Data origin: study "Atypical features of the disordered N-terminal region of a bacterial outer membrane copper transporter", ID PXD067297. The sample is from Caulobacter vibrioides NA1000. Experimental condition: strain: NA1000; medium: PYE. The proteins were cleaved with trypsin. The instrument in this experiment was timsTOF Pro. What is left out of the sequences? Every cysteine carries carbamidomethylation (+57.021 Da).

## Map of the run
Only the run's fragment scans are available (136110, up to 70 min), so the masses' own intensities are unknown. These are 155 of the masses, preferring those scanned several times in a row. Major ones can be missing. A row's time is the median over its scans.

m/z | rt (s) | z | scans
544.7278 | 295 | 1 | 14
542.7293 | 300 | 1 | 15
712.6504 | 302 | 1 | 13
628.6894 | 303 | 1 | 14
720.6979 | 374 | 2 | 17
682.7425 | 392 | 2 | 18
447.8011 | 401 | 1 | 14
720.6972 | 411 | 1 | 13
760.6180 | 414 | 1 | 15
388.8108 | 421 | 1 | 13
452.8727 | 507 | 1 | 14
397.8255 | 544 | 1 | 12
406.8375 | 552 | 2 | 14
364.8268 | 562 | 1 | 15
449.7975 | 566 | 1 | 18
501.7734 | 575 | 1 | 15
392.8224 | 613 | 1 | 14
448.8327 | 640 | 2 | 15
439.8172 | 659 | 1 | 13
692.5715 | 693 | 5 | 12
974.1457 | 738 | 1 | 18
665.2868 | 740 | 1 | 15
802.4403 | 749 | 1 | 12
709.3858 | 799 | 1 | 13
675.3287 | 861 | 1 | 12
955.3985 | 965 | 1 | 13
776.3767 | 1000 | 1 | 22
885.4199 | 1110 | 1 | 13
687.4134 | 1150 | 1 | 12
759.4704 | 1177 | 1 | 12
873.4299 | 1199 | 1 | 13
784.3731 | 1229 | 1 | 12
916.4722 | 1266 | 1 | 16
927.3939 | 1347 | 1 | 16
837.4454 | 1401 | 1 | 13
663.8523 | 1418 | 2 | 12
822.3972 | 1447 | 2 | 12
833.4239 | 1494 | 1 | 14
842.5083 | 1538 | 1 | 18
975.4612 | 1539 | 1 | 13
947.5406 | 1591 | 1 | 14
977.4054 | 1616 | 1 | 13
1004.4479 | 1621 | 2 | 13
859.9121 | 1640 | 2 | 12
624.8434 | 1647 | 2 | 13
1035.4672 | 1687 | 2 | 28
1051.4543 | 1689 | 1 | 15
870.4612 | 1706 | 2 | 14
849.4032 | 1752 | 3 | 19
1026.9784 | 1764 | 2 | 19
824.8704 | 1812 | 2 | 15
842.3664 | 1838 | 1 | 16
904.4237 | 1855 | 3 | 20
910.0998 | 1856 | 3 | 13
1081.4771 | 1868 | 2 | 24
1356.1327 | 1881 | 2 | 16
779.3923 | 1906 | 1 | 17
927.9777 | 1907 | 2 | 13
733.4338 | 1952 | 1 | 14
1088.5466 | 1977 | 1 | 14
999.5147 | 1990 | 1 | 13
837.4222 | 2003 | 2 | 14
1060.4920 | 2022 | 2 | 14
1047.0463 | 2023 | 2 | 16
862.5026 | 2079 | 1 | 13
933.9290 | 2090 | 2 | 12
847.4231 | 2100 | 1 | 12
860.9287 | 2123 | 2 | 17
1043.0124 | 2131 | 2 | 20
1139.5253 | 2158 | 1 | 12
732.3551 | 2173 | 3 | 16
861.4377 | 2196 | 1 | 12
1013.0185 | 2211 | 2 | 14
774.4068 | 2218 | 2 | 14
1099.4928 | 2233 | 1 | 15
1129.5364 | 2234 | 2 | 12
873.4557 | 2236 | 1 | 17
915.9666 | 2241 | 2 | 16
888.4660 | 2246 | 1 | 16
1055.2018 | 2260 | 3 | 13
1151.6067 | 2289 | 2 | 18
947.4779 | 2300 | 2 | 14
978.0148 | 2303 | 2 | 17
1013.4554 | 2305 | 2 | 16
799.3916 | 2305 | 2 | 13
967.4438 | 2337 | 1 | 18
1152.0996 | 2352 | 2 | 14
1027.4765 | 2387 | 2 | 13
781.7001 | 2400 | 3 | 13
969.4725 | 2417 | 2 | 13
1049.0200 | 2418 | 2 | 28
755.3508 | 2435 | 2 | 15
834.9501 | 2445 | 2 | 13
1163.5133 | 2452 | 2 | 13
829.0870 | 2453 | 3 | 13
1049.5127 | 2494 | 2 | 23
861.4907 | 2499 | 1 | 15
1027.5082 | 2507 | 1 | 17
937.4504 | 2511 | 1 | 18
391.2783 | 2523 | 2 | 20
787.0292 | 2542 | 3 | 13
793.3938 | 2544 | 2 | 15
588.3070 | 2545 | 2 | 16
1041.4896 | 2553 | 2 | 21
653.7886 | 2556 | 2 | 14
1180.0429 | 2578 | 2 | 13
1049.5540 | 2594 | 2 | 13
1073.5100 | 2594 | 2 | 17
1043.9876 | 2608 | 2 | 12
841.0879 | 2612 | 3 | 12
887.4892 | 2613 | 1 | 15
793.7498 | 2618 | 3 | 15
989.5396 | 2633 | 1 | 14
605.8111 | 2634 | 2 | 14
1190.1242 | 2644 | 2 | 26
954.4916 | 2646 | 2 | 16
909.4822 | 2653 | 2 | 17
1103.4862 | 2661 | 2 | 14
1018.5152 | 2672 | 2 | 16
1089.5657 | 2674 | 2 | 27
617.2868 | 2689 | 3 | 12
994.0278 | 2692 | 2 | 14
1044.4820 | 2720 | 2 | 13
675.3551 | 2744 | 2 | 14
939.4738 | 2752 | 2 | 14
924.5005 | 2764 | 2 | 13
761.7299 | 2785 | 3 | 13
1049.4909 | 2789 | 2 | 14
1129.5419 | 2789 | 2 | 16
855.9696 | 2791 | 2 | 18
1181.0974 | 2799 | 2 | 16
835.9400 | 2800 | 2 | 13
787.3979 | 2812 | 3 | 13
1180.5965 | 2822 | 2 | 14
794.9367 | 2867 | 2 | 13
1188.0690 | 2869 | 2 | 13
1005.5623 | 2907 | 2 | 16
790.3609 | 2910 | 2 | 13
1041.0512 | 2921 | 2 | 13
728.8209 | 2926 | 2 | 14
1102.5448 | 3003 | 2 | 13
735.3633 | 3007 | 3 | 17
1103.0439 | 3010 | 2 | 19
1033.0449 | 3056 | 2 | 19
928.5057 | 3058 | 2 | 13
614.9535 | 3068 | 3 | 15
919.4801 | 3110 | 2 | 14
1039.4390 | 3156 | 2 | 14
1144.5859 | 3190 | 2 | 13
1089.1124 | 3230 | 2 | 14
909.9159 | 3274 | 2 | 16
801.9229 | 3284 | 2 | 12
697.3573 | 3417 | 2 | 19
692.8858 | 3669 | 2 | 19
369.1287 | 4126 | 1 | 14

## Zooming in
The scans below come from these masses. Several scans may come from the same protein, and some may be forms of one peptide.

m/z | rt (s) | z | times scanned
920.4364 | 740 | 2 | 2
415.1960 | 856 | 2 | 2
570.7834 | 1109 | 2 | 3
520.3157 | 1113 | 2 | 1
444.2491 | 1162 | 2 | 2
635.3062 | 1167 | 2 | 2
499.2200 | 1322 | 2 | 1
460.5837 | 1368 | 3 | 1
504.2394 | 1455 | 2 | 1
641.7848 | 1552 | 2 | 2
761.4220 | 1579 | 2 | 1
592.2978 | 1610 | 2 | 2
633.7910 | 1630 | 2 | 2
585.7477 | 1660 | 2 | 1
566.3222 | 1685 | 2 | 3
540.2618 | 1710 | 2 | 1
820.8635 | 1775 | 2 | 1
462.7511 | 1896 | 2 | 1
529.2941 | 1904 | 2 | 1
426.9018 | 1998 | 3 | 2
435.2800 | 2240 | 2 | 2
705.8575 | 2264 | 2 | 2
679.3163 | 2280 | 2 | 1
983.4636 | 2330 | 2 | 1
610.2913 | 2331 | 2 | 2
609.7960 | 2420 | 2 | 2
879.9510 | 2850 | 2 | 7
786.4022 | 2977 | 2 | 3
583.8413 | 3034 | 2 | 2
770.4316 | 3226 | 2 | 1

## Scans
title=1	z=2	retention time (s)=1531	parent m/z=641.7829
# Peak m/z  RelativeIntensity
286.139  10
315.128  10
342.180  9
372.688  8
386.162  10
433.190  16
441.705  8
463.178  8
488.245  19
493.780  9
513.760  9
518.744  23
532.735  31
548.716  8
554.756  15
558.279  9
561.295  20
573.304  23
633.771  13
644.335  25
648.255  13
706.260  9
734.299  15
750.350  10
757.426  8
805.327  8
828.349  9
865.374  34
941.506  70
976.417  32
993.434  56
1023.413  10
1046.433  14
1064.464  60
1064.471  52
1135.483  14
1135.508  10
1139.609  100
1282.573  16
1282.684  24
Best hit: MKVEDFDQAAE, almost certain
Protein: TetR-family transcriptional regulator (CCNA_03832, A0A0H3CE71)
Labelled peaks: 1023.413 -> y(9), 750.350 -> b(6), 865.374 -> b(7), 433.190 -> b(7)^2, 993.434 -> b(8), 1064.471 -> b(9), 532.735 -> b(9)^2, 1135.508 -> b(10), 342.180 -> b(3)-NH3, 976.417 -> b(8)-NH3, 315.128 -> DQA internal

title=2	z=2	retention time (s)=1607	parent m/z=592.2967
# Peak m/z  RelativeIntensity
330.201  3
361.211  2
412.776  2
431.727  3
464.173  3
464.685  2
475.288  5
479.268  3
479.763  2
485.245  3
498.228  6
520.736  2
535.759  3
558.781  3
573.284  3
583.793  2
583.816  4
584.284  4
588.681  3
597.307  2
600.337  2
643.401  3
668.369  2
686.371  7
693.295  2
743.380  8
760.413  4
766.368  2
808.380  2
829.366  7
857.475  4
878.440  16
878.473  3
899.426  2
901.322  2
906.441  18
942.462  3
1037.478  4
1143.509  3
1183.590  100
Best hit: LGFRPDGYMK, almost certain
Protein: Acetyltransferase, GNAT family (CCNA_01789, A0A0H3C8U3)
Labelled peaks: 498.228 -> y(4), 535.759 -> y(9)^2, 686.371 -> b(6), 743.380 -> b(7), 906.441 -> b(8), 1037.478 -> b(9), 693.295 -> y(6)-NH3, 583.793 -> prec-NH3^2, 1183.590 -> prec

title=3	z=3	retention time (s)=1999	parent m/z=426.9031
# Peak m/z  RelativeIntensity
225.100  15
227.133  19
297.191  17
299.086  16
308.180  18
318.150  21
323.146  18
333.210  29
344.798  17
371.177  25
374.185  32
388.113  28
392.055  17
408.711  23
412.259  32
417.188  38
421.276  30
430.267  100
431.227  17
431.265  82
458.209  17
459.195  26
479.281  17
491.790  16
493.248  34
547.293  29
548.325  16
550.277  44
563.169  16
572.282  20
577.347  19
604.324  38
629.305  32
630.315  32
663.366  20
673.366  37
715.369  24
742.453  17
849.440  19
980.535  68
Best hit: NALHGLGWPSVK, almost certain
Protein: Phosphoribosylformylglycinamidine synthase subunit PurS (purS, A0A0H3CCH0)
Labelled peaks: 333.210 -> y(3), 430.267 -> y(4), 673.366 -> y(6), 980.535 -> y(9), 493.248 -> b(5), 663.366 -> b(7), 849.440 -> b(8), 412.259 -> y(4)-H2O

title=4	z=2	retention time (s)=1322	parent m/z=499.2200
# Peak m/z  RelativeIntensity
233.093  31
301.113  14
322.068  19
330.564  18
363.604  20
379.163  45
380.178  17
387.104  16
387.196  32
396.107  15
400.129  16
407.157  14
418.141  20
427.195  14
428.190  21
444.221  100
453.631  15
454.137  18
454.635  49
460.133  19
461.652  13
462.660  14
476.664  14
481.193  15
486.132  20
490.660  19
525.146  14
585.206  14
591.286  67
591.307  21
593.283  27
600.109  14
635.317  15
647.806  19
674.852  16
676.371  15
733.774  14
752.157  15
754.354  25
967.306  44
Best hit: AGDYFGPDR, almost certain
Protein: Two-component receiver protein CleE (cleE, A0A0H3CCP9)
Labelled peaks: 387.196 -> y(3), 444.221 -> y(4), 591.286 -> y(5), 754.354 -> y(6), 407.157 -> b(4), 427.195 -> y(4)-NH3, 379.163 -> a(4)

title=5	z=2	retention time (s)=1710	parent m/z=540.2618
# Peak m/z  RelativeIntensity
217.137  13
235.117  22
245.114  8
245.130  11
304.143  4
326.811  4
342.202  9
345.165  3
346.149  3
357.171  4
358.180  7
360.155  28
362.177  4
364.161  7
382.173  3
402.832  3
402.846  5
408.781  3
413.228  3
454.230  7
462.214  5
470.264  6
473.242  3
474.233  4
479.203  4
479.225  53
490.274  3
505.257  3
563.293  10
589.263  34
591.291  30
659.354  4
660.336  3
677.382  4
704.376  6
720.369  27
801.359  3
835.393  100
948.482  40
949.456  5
Best hit: MLDLQPHPE, almost certain
Protein: Cupin superfamily protein (CCNA_00552, A0A0H3C403)
Labelled peaks: 245.114 -> y(2), 382.173 -> y(3), 479.225 -> y(4), 304.143 -> y(5)^2, 720.369 -> y(6), 835.393 -> y(7), 948.482 -> y(8), 245.130 -> b(2), 360.155 -> b(3), 473.242 -> b(4), 364.161 -> y(3)-H2O, 589.263 -> y(5)-H2O, 217.137 -> a(2), 235.117 -> PH internal, 342.202 -> LDL internal, 454.230 -> DLQP internal, 470.264 -> LDLQ internal

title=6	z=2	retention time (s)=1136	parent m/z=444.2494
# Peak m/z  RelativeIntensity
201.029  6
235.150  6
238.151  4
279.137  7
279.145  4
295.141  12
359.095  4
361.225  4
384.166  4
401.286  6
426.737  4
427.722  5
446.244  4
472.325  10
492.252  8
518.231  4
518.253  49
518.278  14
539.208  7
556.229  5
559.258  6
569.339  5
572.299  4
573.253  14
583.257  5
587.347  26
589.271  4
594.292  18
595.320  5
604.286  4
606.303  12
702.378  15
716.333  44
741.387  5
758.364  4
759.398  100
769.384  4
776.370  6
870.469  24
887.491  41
Best hit: KGDDALLR, almost certain
Protein: UDP-2,3-diacylglucosamine pyrophosphatase LpxI (lpxI, Q9A716)
Labelled peaks: 401.286 -> y(3), 472.325 -> y(4), 587.347 -> y(5), 702.378 -> y(6), 759.398 -> y(7), 569.339 -> y(5)-H2O, 741.387 -> y(7)-H2O, 887.491 -> prec

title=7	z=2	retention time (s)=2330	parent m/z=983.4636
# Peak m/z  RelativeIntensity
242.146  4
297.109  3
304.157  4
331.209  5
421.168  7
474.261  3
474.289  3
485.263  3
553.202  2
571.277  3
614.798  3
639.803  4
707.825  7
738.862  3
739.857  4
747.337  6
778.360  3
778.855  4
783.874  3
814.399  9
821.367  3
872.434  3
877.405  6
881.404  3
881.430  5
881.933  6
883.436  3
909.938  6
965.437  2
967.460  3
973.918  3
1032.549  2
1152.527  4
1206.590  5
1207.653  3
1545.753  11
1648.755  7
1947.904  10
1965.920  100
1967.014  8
Best hit: SFADPSLDRYPGADVGIGE, more likely than not
Protein: UDP-2,3-diacylglucosamine pyrophosphatase LpxI (lpxI, Q9A716), if the peptide is right
Labelled peaks: 474.261 -> y(5), 814.399 -> y(9), 1545.753 -> y(15), 421.168 -> b(4), 1152.527 -> b(10), 1648.755 -> b(16), 881.430 -> b(17)^2, 909.938 -> b(18)^2, 571.277 -> y(6)-H2O, 872.434 -> b(17)-H2O^2, 1965.920 -> prec, 881.933 -> b(17)^2 M+1

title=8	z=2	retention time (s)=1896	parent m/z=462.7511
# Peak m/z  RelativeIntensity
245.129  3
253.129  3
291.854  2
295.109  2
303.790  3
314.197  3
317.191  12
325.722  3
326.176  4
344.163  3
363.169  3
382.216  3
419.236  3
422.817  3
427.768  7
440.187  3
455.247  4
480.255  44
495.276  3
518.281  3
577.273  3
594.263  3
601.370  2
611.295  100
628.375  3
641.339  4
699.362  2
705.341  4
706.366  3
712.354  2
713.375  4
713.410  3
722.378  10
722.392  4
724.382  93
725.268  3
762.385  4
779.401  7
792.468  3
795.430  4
Best hit: SLLMYAAR, almost certain
Protein: Thymidylate kinase (tmk, Q9RQJ9)
Labelled peaks: 317.191 -> y(3), 480.255 -> y(4), 611.295 -> y(5), 724.382 -> y(6), 419.236 -> y(7)^2, 594.263 -> y(5)-NH3, 245.129 -> LM internal, 295.109 -> MY internal

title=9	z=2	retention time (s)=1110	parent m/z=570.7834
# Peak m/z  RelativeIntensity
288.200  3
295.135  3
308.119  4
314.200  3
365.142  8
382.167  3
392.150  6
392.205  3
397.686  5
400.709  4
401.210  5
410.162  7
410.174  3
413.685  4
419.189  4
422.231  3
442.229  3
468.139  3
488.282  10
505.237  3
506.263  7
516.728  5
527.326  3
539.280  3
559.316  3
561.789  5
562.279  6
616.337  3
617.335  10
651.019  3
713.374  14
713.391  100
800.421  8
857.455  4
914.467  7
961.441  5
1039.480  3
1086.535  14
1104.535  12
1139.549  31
Best hit: EPGGSPGAEAIR, almost certain
Protein: Thymidylate kinase (tmk, Q9RQJ9)
Labelled peaks: 288.200 -> y(2), 488.282 -> y(4), 559.316 -> y(5), 616.337 -> y(6), 713.391 -> y(7), 800.421 -> y(8), 400.709 -> y(8)^2, 857.455 -> y(9), 914.467 -> y(10), 506.263 -> y(11)^2, 392.205 -> y(8)-NH3^2, 410.162 -> b(5)-H2O, 562.279 -> prec-NH3^2, 539.280 -> PGAEAI internal

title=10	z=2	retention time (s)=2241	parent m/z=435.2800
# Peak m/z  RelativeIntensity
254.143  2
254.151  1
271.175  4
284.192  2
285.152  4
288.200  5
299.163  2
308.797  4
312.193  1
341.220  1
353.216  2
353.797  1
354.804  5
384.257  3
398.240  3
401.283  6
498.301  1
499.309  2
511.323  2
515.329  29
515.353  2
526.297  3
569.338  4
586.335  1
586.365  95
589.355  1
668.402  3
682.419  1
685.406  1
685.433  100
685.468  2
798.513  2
Best hit: ALVANLLR, almost certain
Protein: 2-dehydro-3-deoxyphosphooctonate aldolase (kdsA, B8H5A9)
Labelled peaks: 288.200 -> y(2), 401.283 -> y(3), 515.329 -> y(4), 586.365 -> y(5), 685.433 -> y(6), 798.513 -> y(7), 284.192 -> b(3), 271.175 -> y(2)-NH3, 384.257 -> y(3)-NH3, 498.301 -> y(4)-NH3, 569.338 -> y(5)-NH3, 668.402 -> y(6)-NH3, 285.152 -> VAN internal

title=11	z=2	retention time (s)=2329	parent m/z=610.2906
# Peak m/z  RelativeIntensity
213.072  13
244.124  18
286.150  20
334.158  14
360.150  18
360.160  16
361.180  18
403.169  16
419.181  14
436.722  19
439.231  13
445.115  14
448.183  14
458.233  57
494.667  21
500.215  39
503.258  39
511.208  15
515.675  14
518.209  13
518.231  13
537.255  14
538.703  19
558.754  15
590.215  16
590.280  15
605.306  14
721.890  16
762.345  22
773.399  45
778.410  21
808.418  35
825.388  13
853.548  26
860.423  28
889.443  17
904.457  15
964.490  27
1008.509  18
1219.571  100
Best hit: PDFSALMPDAR, almost certain
Protein: UDP-2,3-diacylglucosamine pyrophosphatase LpxI (lpxI, Q9A716)
Labelled peaks: 361.180 -> y(3), 458.233 -> y(4), 773.399 -> y(7), 860.423 -> y(8), 360.160 -> b(3), 518.231 -> b(5), 762.345 -> b(7), 500.215 -> b(5)-H2O, 1219.571 -> prec

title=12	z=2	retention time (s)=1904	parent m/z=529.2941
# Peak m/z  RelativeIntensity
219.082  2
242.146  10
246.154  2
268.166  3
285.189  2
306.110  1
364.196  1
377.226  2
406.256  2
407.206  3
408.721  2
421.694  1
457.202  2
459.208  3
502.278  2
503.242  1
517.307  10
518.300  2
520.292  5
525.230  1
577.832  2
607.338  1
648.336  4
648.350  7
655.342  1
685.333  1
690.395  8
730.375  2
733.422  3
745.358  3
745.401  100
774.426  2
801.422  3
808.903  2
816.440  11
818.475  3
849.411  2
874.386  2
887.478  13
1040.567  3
Best hit: GLAAPMSAIAR, almost certain
Protein: TetR-family transcriptional regulator (CCNA_03832, A0A0H3CE71)
Labelled peaks: 246.154 -> y(2), 517.307 -> y(5), 648.350 -> y(6), 745.401 -> y(7), 816.440 -> y(8), 408.721 -> y(8)^2, 887.478 -> y(9), 242.146 -> b(3), 364.196 -> y(7)-H2O^2, 520.292 -> prec-H2O^2

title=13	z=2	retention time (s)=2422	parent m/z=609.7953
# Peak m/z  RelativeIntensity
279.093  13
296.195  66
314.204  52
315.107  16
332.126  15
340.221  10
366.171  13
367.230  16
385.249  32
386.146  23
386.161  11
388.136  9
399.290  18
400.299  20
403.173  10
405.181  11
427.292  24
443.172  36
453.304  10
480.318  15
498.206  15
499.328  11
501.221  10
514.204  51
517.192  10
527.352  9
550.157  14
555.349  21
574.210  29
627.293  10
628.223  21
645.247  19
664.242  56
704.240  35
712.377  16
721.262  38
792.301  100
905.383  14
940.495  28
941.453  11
Best hit: LSIIAGPCQME, almost certain
Protein: 2-dehydro-3-deoxyphosphooctonate aldolase (kdsA, B8H5A9)
Labelled peaks: 664.242 -> y(5), 721.262 -> y(6), 792.301 -> y(7), 905.383 -> y(8), 314.204 -> b(3), 427.292 -> b(4), 555.349 -> b(6), 940.495 -> b(9), 550.157 -> y(4)-NH3, 704.240 -> y(6)-NH3, 296.195 -> b(3)-H2O, 480.318 -> b(5)-H2O, 527.352 -> a(6), 386.146 -> PCQ internal, 443.172 -> GPCQ internal, 517.192 -> PCQM internal

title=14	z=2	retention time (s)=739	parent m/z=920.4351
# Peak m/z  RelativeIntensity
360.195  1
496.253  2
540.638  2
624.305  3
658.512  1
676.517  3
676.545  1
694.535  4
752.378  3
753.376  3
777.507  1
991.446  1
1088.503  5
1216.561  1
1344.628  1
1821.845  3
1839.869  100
Best hit: ATHSVQQPGGQGTSSGGQR, highly likely
Protein: 2-dehydro-3-deoxyphosphooctonate aldolase (kdsA, B8H5A9)
Labelled peaks: 360.195 -> y(3), 991.446 -> y(11), 1088.503 -> y(12), 1216.561 -> y(13), 1344.628 -> y(14), 496.253 -> b(5), 624.305 -> b(6), 752.378 -> b(7), 1839.869 -> prec

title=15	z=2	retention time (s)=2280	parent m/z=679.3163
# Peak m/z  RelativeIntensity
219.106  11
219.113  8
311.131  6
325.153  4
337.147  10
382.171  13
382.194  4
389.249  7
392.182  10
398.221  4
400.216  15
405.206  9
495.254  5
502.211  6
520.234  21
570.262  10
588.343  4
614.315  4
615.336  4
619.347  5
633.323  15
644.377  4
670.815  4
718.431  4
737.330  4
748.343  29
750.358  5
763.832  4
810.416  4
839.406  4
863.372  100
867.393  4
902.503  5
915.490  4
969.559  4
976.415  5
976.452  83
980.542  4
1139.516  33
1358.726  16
Best hit: AFYLDDLDTER, almost certain
Protein: Two-component receiver protein CleE (cleE, A0A0H3CCP9)
Labelled peaks: 405.206 -> y(3), 520.234 -> y(4), 633.323 -> y(5), 748.343 -> y(6), 863.372 -> y(7), 976.452 -> y(8), 1139.516 -> y(9), 570.262 -> y(9)^2, 219.113 -> b(2), 382.171 -> b(3), 495.254 -> b(4), 392.182 -> YLD internal

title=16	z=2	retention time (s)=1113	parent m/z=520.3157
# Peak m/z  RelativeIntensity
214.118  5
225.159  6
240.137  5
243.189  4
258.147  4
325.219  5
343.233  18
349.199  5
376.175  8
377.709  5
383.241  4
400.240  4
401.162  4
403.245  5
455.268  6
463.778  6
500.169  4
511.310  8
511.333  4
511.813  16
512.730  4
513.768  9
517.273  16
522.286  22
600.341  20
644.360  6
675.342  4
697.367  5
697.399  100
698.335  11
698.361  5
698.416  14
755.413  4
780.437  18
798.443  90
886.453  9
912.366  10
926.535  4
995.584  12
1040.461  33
Best hit: IKTPTGAPVR, more likely than not
Protein: 2-dehydro-3-deoxyphosphooctonate aldolase (kdsA, B8H5A9), if the peptide is right
Labelled peaks: 600.341 -> y(6), 697.399 -> y(7), 349.199 -> y(7)^2, 798.443 -> y(8), 926.535 -> y(9), 463.778 -> y(9)^2, 343.233 -> b(3), 780.437 -> y(8)-H2O, 455.268 -> y(9)-NH3^2, 225.159 -> b(2)-NH3, 325.219 -> b(3)-H2O, 511.310 -> prec-H2O^2, 511.813 -> prec-NH3^2

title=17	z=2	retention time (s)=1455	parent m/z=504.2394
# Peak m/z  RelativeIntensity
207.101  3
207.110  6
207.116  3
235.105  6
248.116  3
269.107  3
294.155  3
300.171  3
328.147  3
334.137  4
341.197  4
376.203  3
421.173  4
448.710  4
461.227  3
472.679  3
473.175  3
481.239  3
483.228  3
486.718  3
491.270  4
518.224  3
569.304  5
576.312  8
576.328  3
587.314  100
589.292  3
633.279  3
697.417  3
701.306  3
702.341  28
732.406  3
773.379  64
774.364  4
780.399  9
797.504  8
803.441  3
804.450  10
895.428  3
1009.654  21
Best hit: SFADPSLDR, almost certain
Protein: UDP-2,3-diacylglucosamine pyrophosphatase LpxI (lpxI, Q9A716)
Labelled peaks: 587.314 -> y(5), 702.341 -> y(6), 773.379 -> y(7), 235.105 -> b(2), 421.173 -> b(4), 518.224 -> b(5), 569.304 -> y(5)-H2O, 207.110 -> a(2), 334.137 -> FAD internal

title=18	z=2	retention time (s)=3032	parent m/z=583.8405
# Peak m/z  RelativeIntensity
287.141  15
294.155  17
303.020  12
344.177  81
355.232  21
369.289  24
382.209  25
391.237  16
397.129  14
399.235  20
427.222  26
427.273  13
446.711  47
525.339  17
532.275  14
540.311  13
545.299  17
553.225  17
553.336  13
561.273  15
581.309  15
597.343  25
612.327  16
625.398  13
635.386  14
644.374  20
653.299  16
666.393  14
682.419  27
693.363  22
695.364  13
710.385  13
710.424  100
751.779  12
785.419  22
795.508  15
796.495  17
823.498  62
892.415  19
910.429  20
Best hit: LGLIAGGGALPVE, about even
Protein: UDP-2,3-diacylglucosamine pyrophosphatase LpxI (lpxI, Q9A716), if the peptide is right
Labelled peaks: 344.177 -> y(3), 525.339 -> b(6), 710.424 -> b(9), 823.498 -> b(10), 795.508 -> a(10), 355.232 -> GLIA internal

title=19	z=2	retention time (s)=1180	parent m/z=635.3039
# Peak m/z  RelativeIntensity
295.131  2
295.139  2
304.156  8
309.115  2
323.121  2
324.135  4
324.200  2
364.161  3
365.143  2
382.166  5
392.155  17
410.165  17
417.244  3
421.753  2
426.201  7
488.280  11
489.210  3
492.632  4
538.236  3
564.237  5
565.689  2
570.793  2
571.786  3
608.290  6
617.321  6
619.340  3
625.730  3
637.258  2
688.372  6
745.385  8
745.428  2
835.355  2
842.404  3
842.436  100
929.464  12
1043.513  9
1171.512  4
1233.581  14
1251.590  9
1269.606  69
Relative to scan 9, the neutral mass is about 129.04 Da heavier. Moved by the same mass: scan 9's y(2) to 417.244 (y(3) here), y(4) to 617.321 (y(5) here), y(5) to 688.372 (y(6) here), y(6) to 745.385 (y(7) here), y(7) to 842.436 (y(8) here).
Best hit: EPGGSPGAEAIRE, almost certain
Protein: Thymidylate kinase (tmk, Q9RQJ9)
Labelled peaks: 304.156 -> y(2), 417.244 -> y(3), 488.280 -> y(4), 617.321 -> y(5), 688.372 -> y(6), 745.385 -> y(7), 842.436 -> y(8), 929.464 -> y(9), 1043.513 -> y(11), 570.793 -> y(12)^2, 410.165 -> b(5)-H2O, 564.237 -> b(7)-H2O, 835.355 -> b(10)-H2O, 1269.606 -> prec

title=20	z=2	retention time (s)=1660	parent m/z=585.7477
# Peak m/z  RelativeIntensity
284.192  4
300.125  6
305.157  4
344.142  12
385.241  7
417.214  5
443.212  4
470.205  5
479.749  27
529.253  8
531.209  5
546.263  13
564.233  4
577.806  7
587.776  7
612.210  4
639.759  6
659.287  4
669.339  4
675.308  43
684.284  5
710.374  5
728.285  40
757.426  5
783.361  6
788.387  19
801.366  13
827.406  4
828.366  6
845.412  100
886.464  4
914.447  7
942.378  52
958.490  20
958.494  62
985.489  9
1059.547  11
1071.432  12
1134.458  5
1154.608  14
Best hit: VEDFDQAAEF, about even
Protein: TetR-family transcriptional regulator (CCNA_03832, A0A0H3CE71), if the peptide is right
Labelled peaks: 942.378 -> y(8), 1071.432 -> y(9), 344.142 -> b(3)

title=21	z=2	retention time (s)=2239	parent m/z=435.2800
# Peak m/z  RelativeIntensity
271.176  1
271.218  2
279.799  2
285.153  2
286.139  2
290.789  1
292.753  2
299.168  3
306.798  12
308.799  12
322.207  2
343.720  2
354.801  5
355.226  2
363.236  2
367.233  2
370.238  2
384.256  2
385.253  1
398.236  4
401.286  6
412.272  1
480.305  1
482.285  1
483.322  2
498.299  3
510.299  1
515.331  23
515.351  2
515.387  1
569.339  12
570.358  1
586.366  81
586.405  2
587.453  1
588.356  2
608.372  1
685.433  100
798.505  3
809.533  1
The same precursor as scan 10 and at about the same time. Shared peaks include scan 10's y(3), y(4), y(5) and y(6).
Best hit: ALVANLLR, almost certain
Protein: 2-dehydro-3-deoxyphosphooctonate aldolase (kdsA, B8H5A9)
Labelled peaks: 401.286 -> y(3), 515.331 -> y(4), 586.366 -> y(5), 685.433 -> y(6), 271.176 -> y(2)-NH3, 384.256 -> y(3)-NH3, 498.299 -> y(4)-NH3, 569.339 -> y(5)-NH3, 285.153 -> VAN internal

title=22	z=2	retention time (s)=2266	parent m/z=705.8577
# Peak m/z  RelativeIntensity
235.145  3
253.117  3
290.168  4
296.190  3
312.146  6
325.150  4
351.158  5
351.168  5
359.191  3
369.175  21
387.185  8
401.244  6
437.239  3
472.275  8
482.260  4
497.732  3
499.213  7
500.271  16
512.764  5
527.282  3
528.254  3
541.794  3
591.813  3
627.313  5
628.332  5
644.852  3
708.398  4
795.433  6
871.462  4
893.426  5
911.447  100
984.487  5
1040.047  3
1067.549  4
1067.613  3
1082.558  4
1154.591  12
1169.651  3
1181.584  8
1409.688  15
Best hit: EVTGLPTLTDVHE, highly likely
Protein: 2-dehydro-3-deoxyphosphooctonate aldolase (kdsA, B8H5A9)
Labelled peaks: 499.213 -> y(4), 911.447 -> y(8), 512.764 -> y(9)^2, 591.813 -> y(11)^2, 387.185 -> b(4), 500.271 -> b(5), 893.426 -> y(8)-H2O, 369.175 -> b(4)-H2O, 482.260 -> b(5)-H2O, 359.191 -> a(4), 472.275 -> a(5)

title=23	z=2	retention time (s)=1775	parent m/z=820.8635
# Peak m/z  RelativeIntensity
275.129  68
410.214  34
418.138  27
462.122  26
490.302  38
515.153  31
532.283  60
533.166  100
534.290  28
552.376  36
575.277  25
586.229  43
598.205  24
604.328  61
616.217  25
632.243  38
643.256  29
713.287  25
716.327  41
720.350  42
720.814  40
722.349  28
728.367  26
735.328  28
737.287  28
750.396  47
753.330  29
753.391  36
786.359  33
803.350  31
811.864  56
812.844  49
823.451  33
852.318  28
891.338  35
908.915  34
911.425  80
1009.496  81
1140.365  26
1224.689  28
Best hit: AEGCDVVCFAGNVSR, more likely than not
Protein: UDP-2,3-diacylglucosamine pyrophosphatase LpxI (lpxI, Q9A716), if the peptide is right
Labelled peaks: 532.283 -> y(5), 750.396 -> y(7), 1009.496 -> y(9), 720.814 -> y(13)^2, 418.138 -> b(4), 533.166 -> b(5), 632.243 -> b(6), 891.338 -> b(8), 515.153 -> b(5)-H2O, 713.287 -> b(7)-H2O, 811.864 -> prec-H2O^2

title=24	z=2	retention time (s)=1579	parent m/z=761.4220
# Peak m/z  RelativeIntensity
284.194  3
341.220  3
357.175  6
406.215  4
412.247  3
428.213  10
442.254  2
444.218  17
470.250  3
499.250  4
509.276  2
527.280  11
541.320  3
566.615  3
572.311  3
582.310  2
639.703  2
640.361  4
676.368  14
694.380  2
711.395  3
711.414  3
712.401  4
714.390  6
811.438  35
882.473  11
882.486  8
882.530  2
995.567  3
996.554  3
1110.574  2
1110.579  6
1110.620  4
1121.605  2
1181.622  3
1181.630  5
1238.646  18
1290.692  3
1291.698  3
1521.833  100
Best hit: AVIGADLAPAAKPDGR, almost certain
Protein: Phosphoglycolate phosphatase (gph, Q9A5Z2)
Labelled peaks: 444.218 -> y(4), 572.311 -> y(5), 714.390 -> y(7), 811.438 -> y(8), 406.215 -> y(8)^2, 882.473 -> y(9), 995.567 -> y(10), 1110.579 -> y(11), 1181.630 -> y(12), 1238.646 -> y(13), 676.368 -> y(14)^2, 284.194 -> b(3), 341.220 -> b(4), 412.247 -> b(5), 527.280 -> b(6), 640.361 -> b(7), 711.395 -> b(8), 1290.692 -> b(14), 582.310 -> y(12)-H2O^2, 509.276 -> b(6)-H2O, 1521.833 -> prec, 357.175 -> IGAD internal, 1291.698 -> b(14) M+1

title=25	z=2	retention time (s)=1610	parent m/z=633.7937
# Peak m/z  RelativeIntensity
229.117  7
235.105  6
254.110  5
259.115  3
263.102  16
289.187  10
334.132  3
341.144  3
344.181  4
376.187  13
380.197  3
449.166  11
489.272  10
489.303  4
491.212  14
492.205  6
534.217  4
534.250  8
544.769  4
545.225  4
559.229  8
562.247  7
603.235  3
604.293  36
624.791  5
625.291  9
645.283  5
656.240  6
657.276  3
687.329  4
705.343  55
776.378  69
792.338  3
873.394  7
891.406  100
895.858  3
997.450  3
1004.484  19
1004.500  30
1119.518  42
Best hit: FDLDATDAEAAK, almost certain
Protein: Phosphoribosylformylglycinamidine synthase subunit PurS (purS, A0A0H3CCH0)
Labelled peaks: 289.187 -> y(3), 489.272 -> y(5), 604.293 -> y(6), 705.343 -> y(7), 776.378 -> y(8), 891.406 -> y(9), 1004.484 -> y(10), 1119.518 -> y(11), 263.102 -> b(2), 376.187 -> b(3), 491.212 -> b(4), 562.247 -> b(5), 687.329 -> y(7)-H2O, 873.394 -> y(9)-H2O, 645.283 -> b(6)-H2O, 235.105 -> a(2), 624.791 -> prec-H2O^2, 625.291 -> prec-NH3^2, 229.117 -> DL internal

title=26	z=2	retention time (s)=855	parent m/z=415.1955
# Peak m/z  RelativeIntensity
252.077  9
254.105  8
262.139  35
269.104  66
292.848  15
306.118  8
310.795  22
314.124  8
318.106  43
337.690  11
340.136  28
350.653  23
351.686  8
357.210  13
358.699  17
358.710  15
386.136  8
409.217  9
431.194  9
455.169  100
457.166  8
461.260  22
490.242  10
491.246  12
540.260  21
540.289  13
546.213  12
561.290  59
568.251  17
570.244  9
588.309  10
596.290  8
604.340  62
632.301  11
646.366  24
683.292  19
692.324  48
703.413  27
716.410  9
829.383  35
Best hit: HMADIDK, almost certain
Protein: UDP-2,3-diacylglucosamine pyrophosphatase LpxI (lpxI, Q9A716)
Labelled peaks: 262.139 -> y(2), 490.242 -> y(4), 561.290 -> y(5), 692.324 -> y(6), 269.104 -> b(2), 340.136 -> b(3), 455.169 -> b(4), 568.251 -> b(5), 683.292 -> b(6), 357.210 -> y(3)-H2O, 540.260 -> a(5), 829.383 -> prec, 431.194 -> MADI internal

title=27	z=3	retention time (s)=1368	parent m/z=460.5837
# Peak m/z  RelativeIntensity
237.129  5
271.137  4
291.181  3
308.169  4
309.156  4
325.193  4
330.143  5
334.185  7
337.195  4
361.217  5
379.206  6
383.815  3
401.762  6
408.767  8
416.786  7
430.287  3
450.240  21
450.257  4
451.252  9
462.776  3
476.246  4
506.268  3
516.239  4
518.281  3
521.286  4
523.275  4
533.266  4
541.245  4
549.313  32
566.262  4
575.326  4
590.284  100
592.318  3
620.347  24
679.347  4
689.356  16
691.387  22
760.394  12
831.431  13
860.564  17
Best hit: HVAAAVAAVGGDVSR, almost certain
Protein: Phosphoglycolate phosphatase (gph, Q9A5Z2)
Labelled peaks: 361.217 -> y(3), 476.246 -> y(4), 533.266 -> y(5), 590.284 -> y(6), 689.356 -> y(7), 760.394 -> y(8), 831.431 -> y(9), 308.169 -> b(3), 379.206 -> b(4), 450.240 -> b(5), 549.313 -> b(6), 620.347 -> b(7), 691.387 -> b(8), 516.239 -> y(5)-NH3, 337.195 -> b(8)-H2O^2

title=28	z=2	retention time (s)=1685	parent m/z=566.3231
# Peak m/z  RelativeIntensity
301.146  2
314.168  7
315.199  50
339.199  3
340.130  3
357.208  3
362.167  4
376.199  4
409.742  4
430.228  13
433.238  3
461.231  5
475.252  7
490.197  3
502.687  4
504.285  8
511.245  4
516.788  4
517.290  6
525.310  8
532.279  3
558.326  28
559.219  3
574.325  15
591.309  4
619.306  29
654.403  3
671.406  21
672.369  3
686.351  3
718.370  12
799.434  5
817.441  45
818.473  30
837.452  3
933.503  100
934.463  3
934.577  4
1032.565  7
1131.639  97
Best hit: VVDFVPAEKK, less likely / VVFDVPAEKK, less likely
Labelled peaks (best match): 671.406 -> y(6), 818.473 -> y(7), 409.742 -> y(7)^2, 933.503 -> y(8), 1032.565 -> y(9), 516.788 -> y(9)^2, 314.168 -> b(3), 461.231 -> b(4), 1131.639 -> prec, 362.167 -> VDF internal

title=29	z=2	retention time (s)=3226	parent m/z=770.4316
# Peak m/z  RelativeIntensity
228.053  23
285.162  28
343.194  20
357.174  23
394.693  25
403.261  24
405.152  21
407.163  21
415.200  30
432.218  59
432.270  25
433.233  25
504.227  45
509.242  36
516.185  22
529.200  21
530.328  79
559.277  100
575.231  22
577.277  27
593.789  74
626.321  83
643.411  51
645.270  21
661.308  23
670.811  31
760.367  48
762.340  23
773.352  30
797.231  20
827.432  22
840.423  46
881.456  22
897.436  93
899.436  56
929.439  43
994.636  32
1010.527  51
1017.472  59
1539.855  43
Best hit: LGLFVLGVDPQERP, highly likely
Protein: UDP-2,3-diacylglucosamine pyrophosphatase LpxI (lpxI, Q9A716)
Labelled peaks: 626.321 -> y(5), 840.423 -> y(7), 897.436 -> y(8), 1010.527 -> y(9), 530.328 -> b(5), 643.411 -> b(6)

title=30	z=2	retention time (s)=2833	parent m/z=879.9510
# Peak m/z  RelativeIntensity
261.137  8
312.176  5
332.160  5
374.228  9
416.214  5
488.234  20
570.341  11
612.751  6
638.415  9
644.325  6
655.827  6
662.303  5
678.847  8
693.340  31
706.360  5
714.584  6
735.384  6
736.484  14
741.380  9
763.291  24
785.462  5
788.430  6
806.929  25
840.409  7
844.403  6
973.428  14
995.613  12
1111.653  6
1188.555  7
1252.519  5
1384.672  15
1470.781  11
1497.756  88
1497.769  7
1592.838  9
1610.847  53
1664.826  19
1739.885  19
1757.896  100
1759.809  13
Best hit: not identified

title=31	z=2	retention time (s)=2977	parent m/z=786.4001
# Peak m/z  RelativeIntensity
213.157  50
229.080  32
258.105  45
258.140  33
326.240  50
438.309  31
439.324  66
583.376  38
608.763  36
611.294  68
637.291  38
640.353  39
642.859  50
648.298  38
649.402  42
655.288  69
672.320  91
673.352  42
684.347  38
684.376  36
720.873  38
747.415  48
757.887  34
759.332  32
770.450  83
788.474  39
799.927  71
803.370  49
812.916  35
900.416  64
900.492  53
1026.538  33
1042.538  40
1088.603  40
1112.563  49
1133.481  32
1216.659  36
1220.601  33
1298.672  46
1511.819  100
Best hit: VIILGSGEMPDIAQE, almost certain
Protein: TetR-family transcriptional regulator (CCNA_03832, A0A0H3CE71)
Labelled peaks: 672.320 -> y(6), 803.370 -> y(7), 1133.481 -> y(11), 213.157 -> b(2), 326.240 -> b(3), 439.324 -> b(4), 583.376 -> b(6), 900.492 -> b(9), 1112.563 -> b(11), 258.105 -> y(2)-H2O, 655.288 -> y(6)-NH3

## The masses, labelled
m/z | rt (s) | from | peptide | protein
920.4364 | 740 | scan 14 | ATHSVQQPGGQGTSSGGQR | kdsA
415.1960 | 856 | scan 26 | HMADIDK | lpxI
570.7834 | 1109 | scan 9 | EPGGSPGAEAIR | tmk
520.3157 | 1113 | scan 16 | IKTPTGAPVR (uncertain) | kdsA, if the peptide is right
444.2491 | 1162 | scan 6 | KGDDALLR | lpxI
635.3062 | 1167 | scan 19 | EPGGSPGAEAIRE | tmk
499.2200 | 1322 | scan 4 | AGDYFGPDR | cleE
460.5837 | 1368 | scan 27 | HVAAAVAAVGGDVSR | gph
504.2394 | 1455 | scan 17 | SFADPSLDR | lpxI
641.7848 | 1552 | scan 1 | MKVEDFDQAAE | TetR-family transcriptional regulator (A0A0H3CE71)
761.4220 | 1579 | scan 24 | AVIGADLAPAAKPDGR | gph
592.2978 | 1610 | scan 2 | LGFRPDGYMK | Acetyltransferase, GNAT family (A0A0H3C8U3)
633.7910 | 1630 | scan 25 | FDLDATDAEAAK | purS
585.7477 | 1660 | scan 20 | VEDFDQAAEF (only a guess) | TetR-family transcriptional regulator (A0A0H3CE71), if the peptide is right
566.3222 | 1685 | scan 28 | VVDFVPAEKK (only a guess) | -
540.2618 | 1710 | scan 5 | MLDLQPHPE | Cupin superfamily protein (A0A0H3C403)
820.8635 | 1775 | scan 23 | AEGCDVVCFAGNVSR (uncertain) | lpxI, if the peptide is right
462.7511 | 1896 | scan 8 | SLLMYAAR | tmk
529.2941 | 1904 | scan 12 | GLAAPMSAIAR | TetR-family transcriptional regulator (A0A0H3CE71)
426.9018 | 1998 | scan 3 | NALHGLGWPSVK | purS
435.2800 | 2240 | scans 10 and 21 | ALVANLLR | kdsA
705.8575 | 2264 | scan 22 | EVTGLPTLTDVHE | kdsA
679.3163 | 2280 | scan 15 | AFYLDDLDTER | cleE
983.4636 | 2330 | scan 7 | SFADPSLDRYPGADVGIGE (uncertain) | lpxI, if the peptide is right
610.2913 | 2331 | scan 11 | PDFSALMPDAR | lpxI
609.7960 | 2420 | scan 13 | LSIIAGPCQME | kdsA
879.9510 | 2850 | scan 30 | unlabelled | -
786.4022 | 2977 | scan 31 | VIILGSGEMPDIAQE | TetR-family transcriptional regulator (A0A0H3CE71)
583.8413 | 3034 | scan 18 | LGLIAGGGALPVE (only a guess) | lpxI, if the peptide is right
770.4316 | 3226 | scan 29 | LGLFVLGVDPQERP | lpxI

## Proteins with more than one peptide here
- Scans 1, 12 and 31: 3 peptides of TetR-family transcriptional regulator (CCNA_03832, A0A0H3CE71). These scans cover residues 28-38, 108-122 and 148-158 of its 202 residues. Scan 20 may belong here too.
- Scans 3 and 25: 2 peptides of Phosphoribosylformylglycinamidine synthase subunit PurS (purS, A0A0H3CCH0). These scans cover residues 23-34 and 44-55 of its 79 residues.
- Scans 4 and 15: 2 peptides of Two-component receiver protein CleE (cleE, A0A0H3CCP9). These scans cover residues 135-143 and 163-173 of its 180 residues.
- Scans 6, 11, 17, 26 and 29: 5 peptides of UDP-2,3-diacylglucosamine pyrophosphatase LpxI (lpxI, Q9A716). These scans cover residues 35-43, 78-88, 102-109, 148-154 and 267-280 of its 280 residues. Scans 7, 18 and 23 may belong here too.
- Scans 8, 9 and 19: 3 peptides of Thymidylate kinase (tmk, Q9RQJ9). These scans cover residues 40-52 and 68-75 of its 208 residues.
- Scans 10, 13, 14, 21 and 22: 4 peptides of 2-dehydro-3-deoxyphosphooctonate aldolase (kdsA, B8H5A9). These scans cover residues 31-41, 98-110, 210-228 and 272-279 of its 287 residues. Scan 16 may belong here too.
- Scans 24 and 27: 2 peptides of Phosphoglycolate phosphatase (gph, Q9A5Z2). These scans cover residues 141-171 of its 237 residues.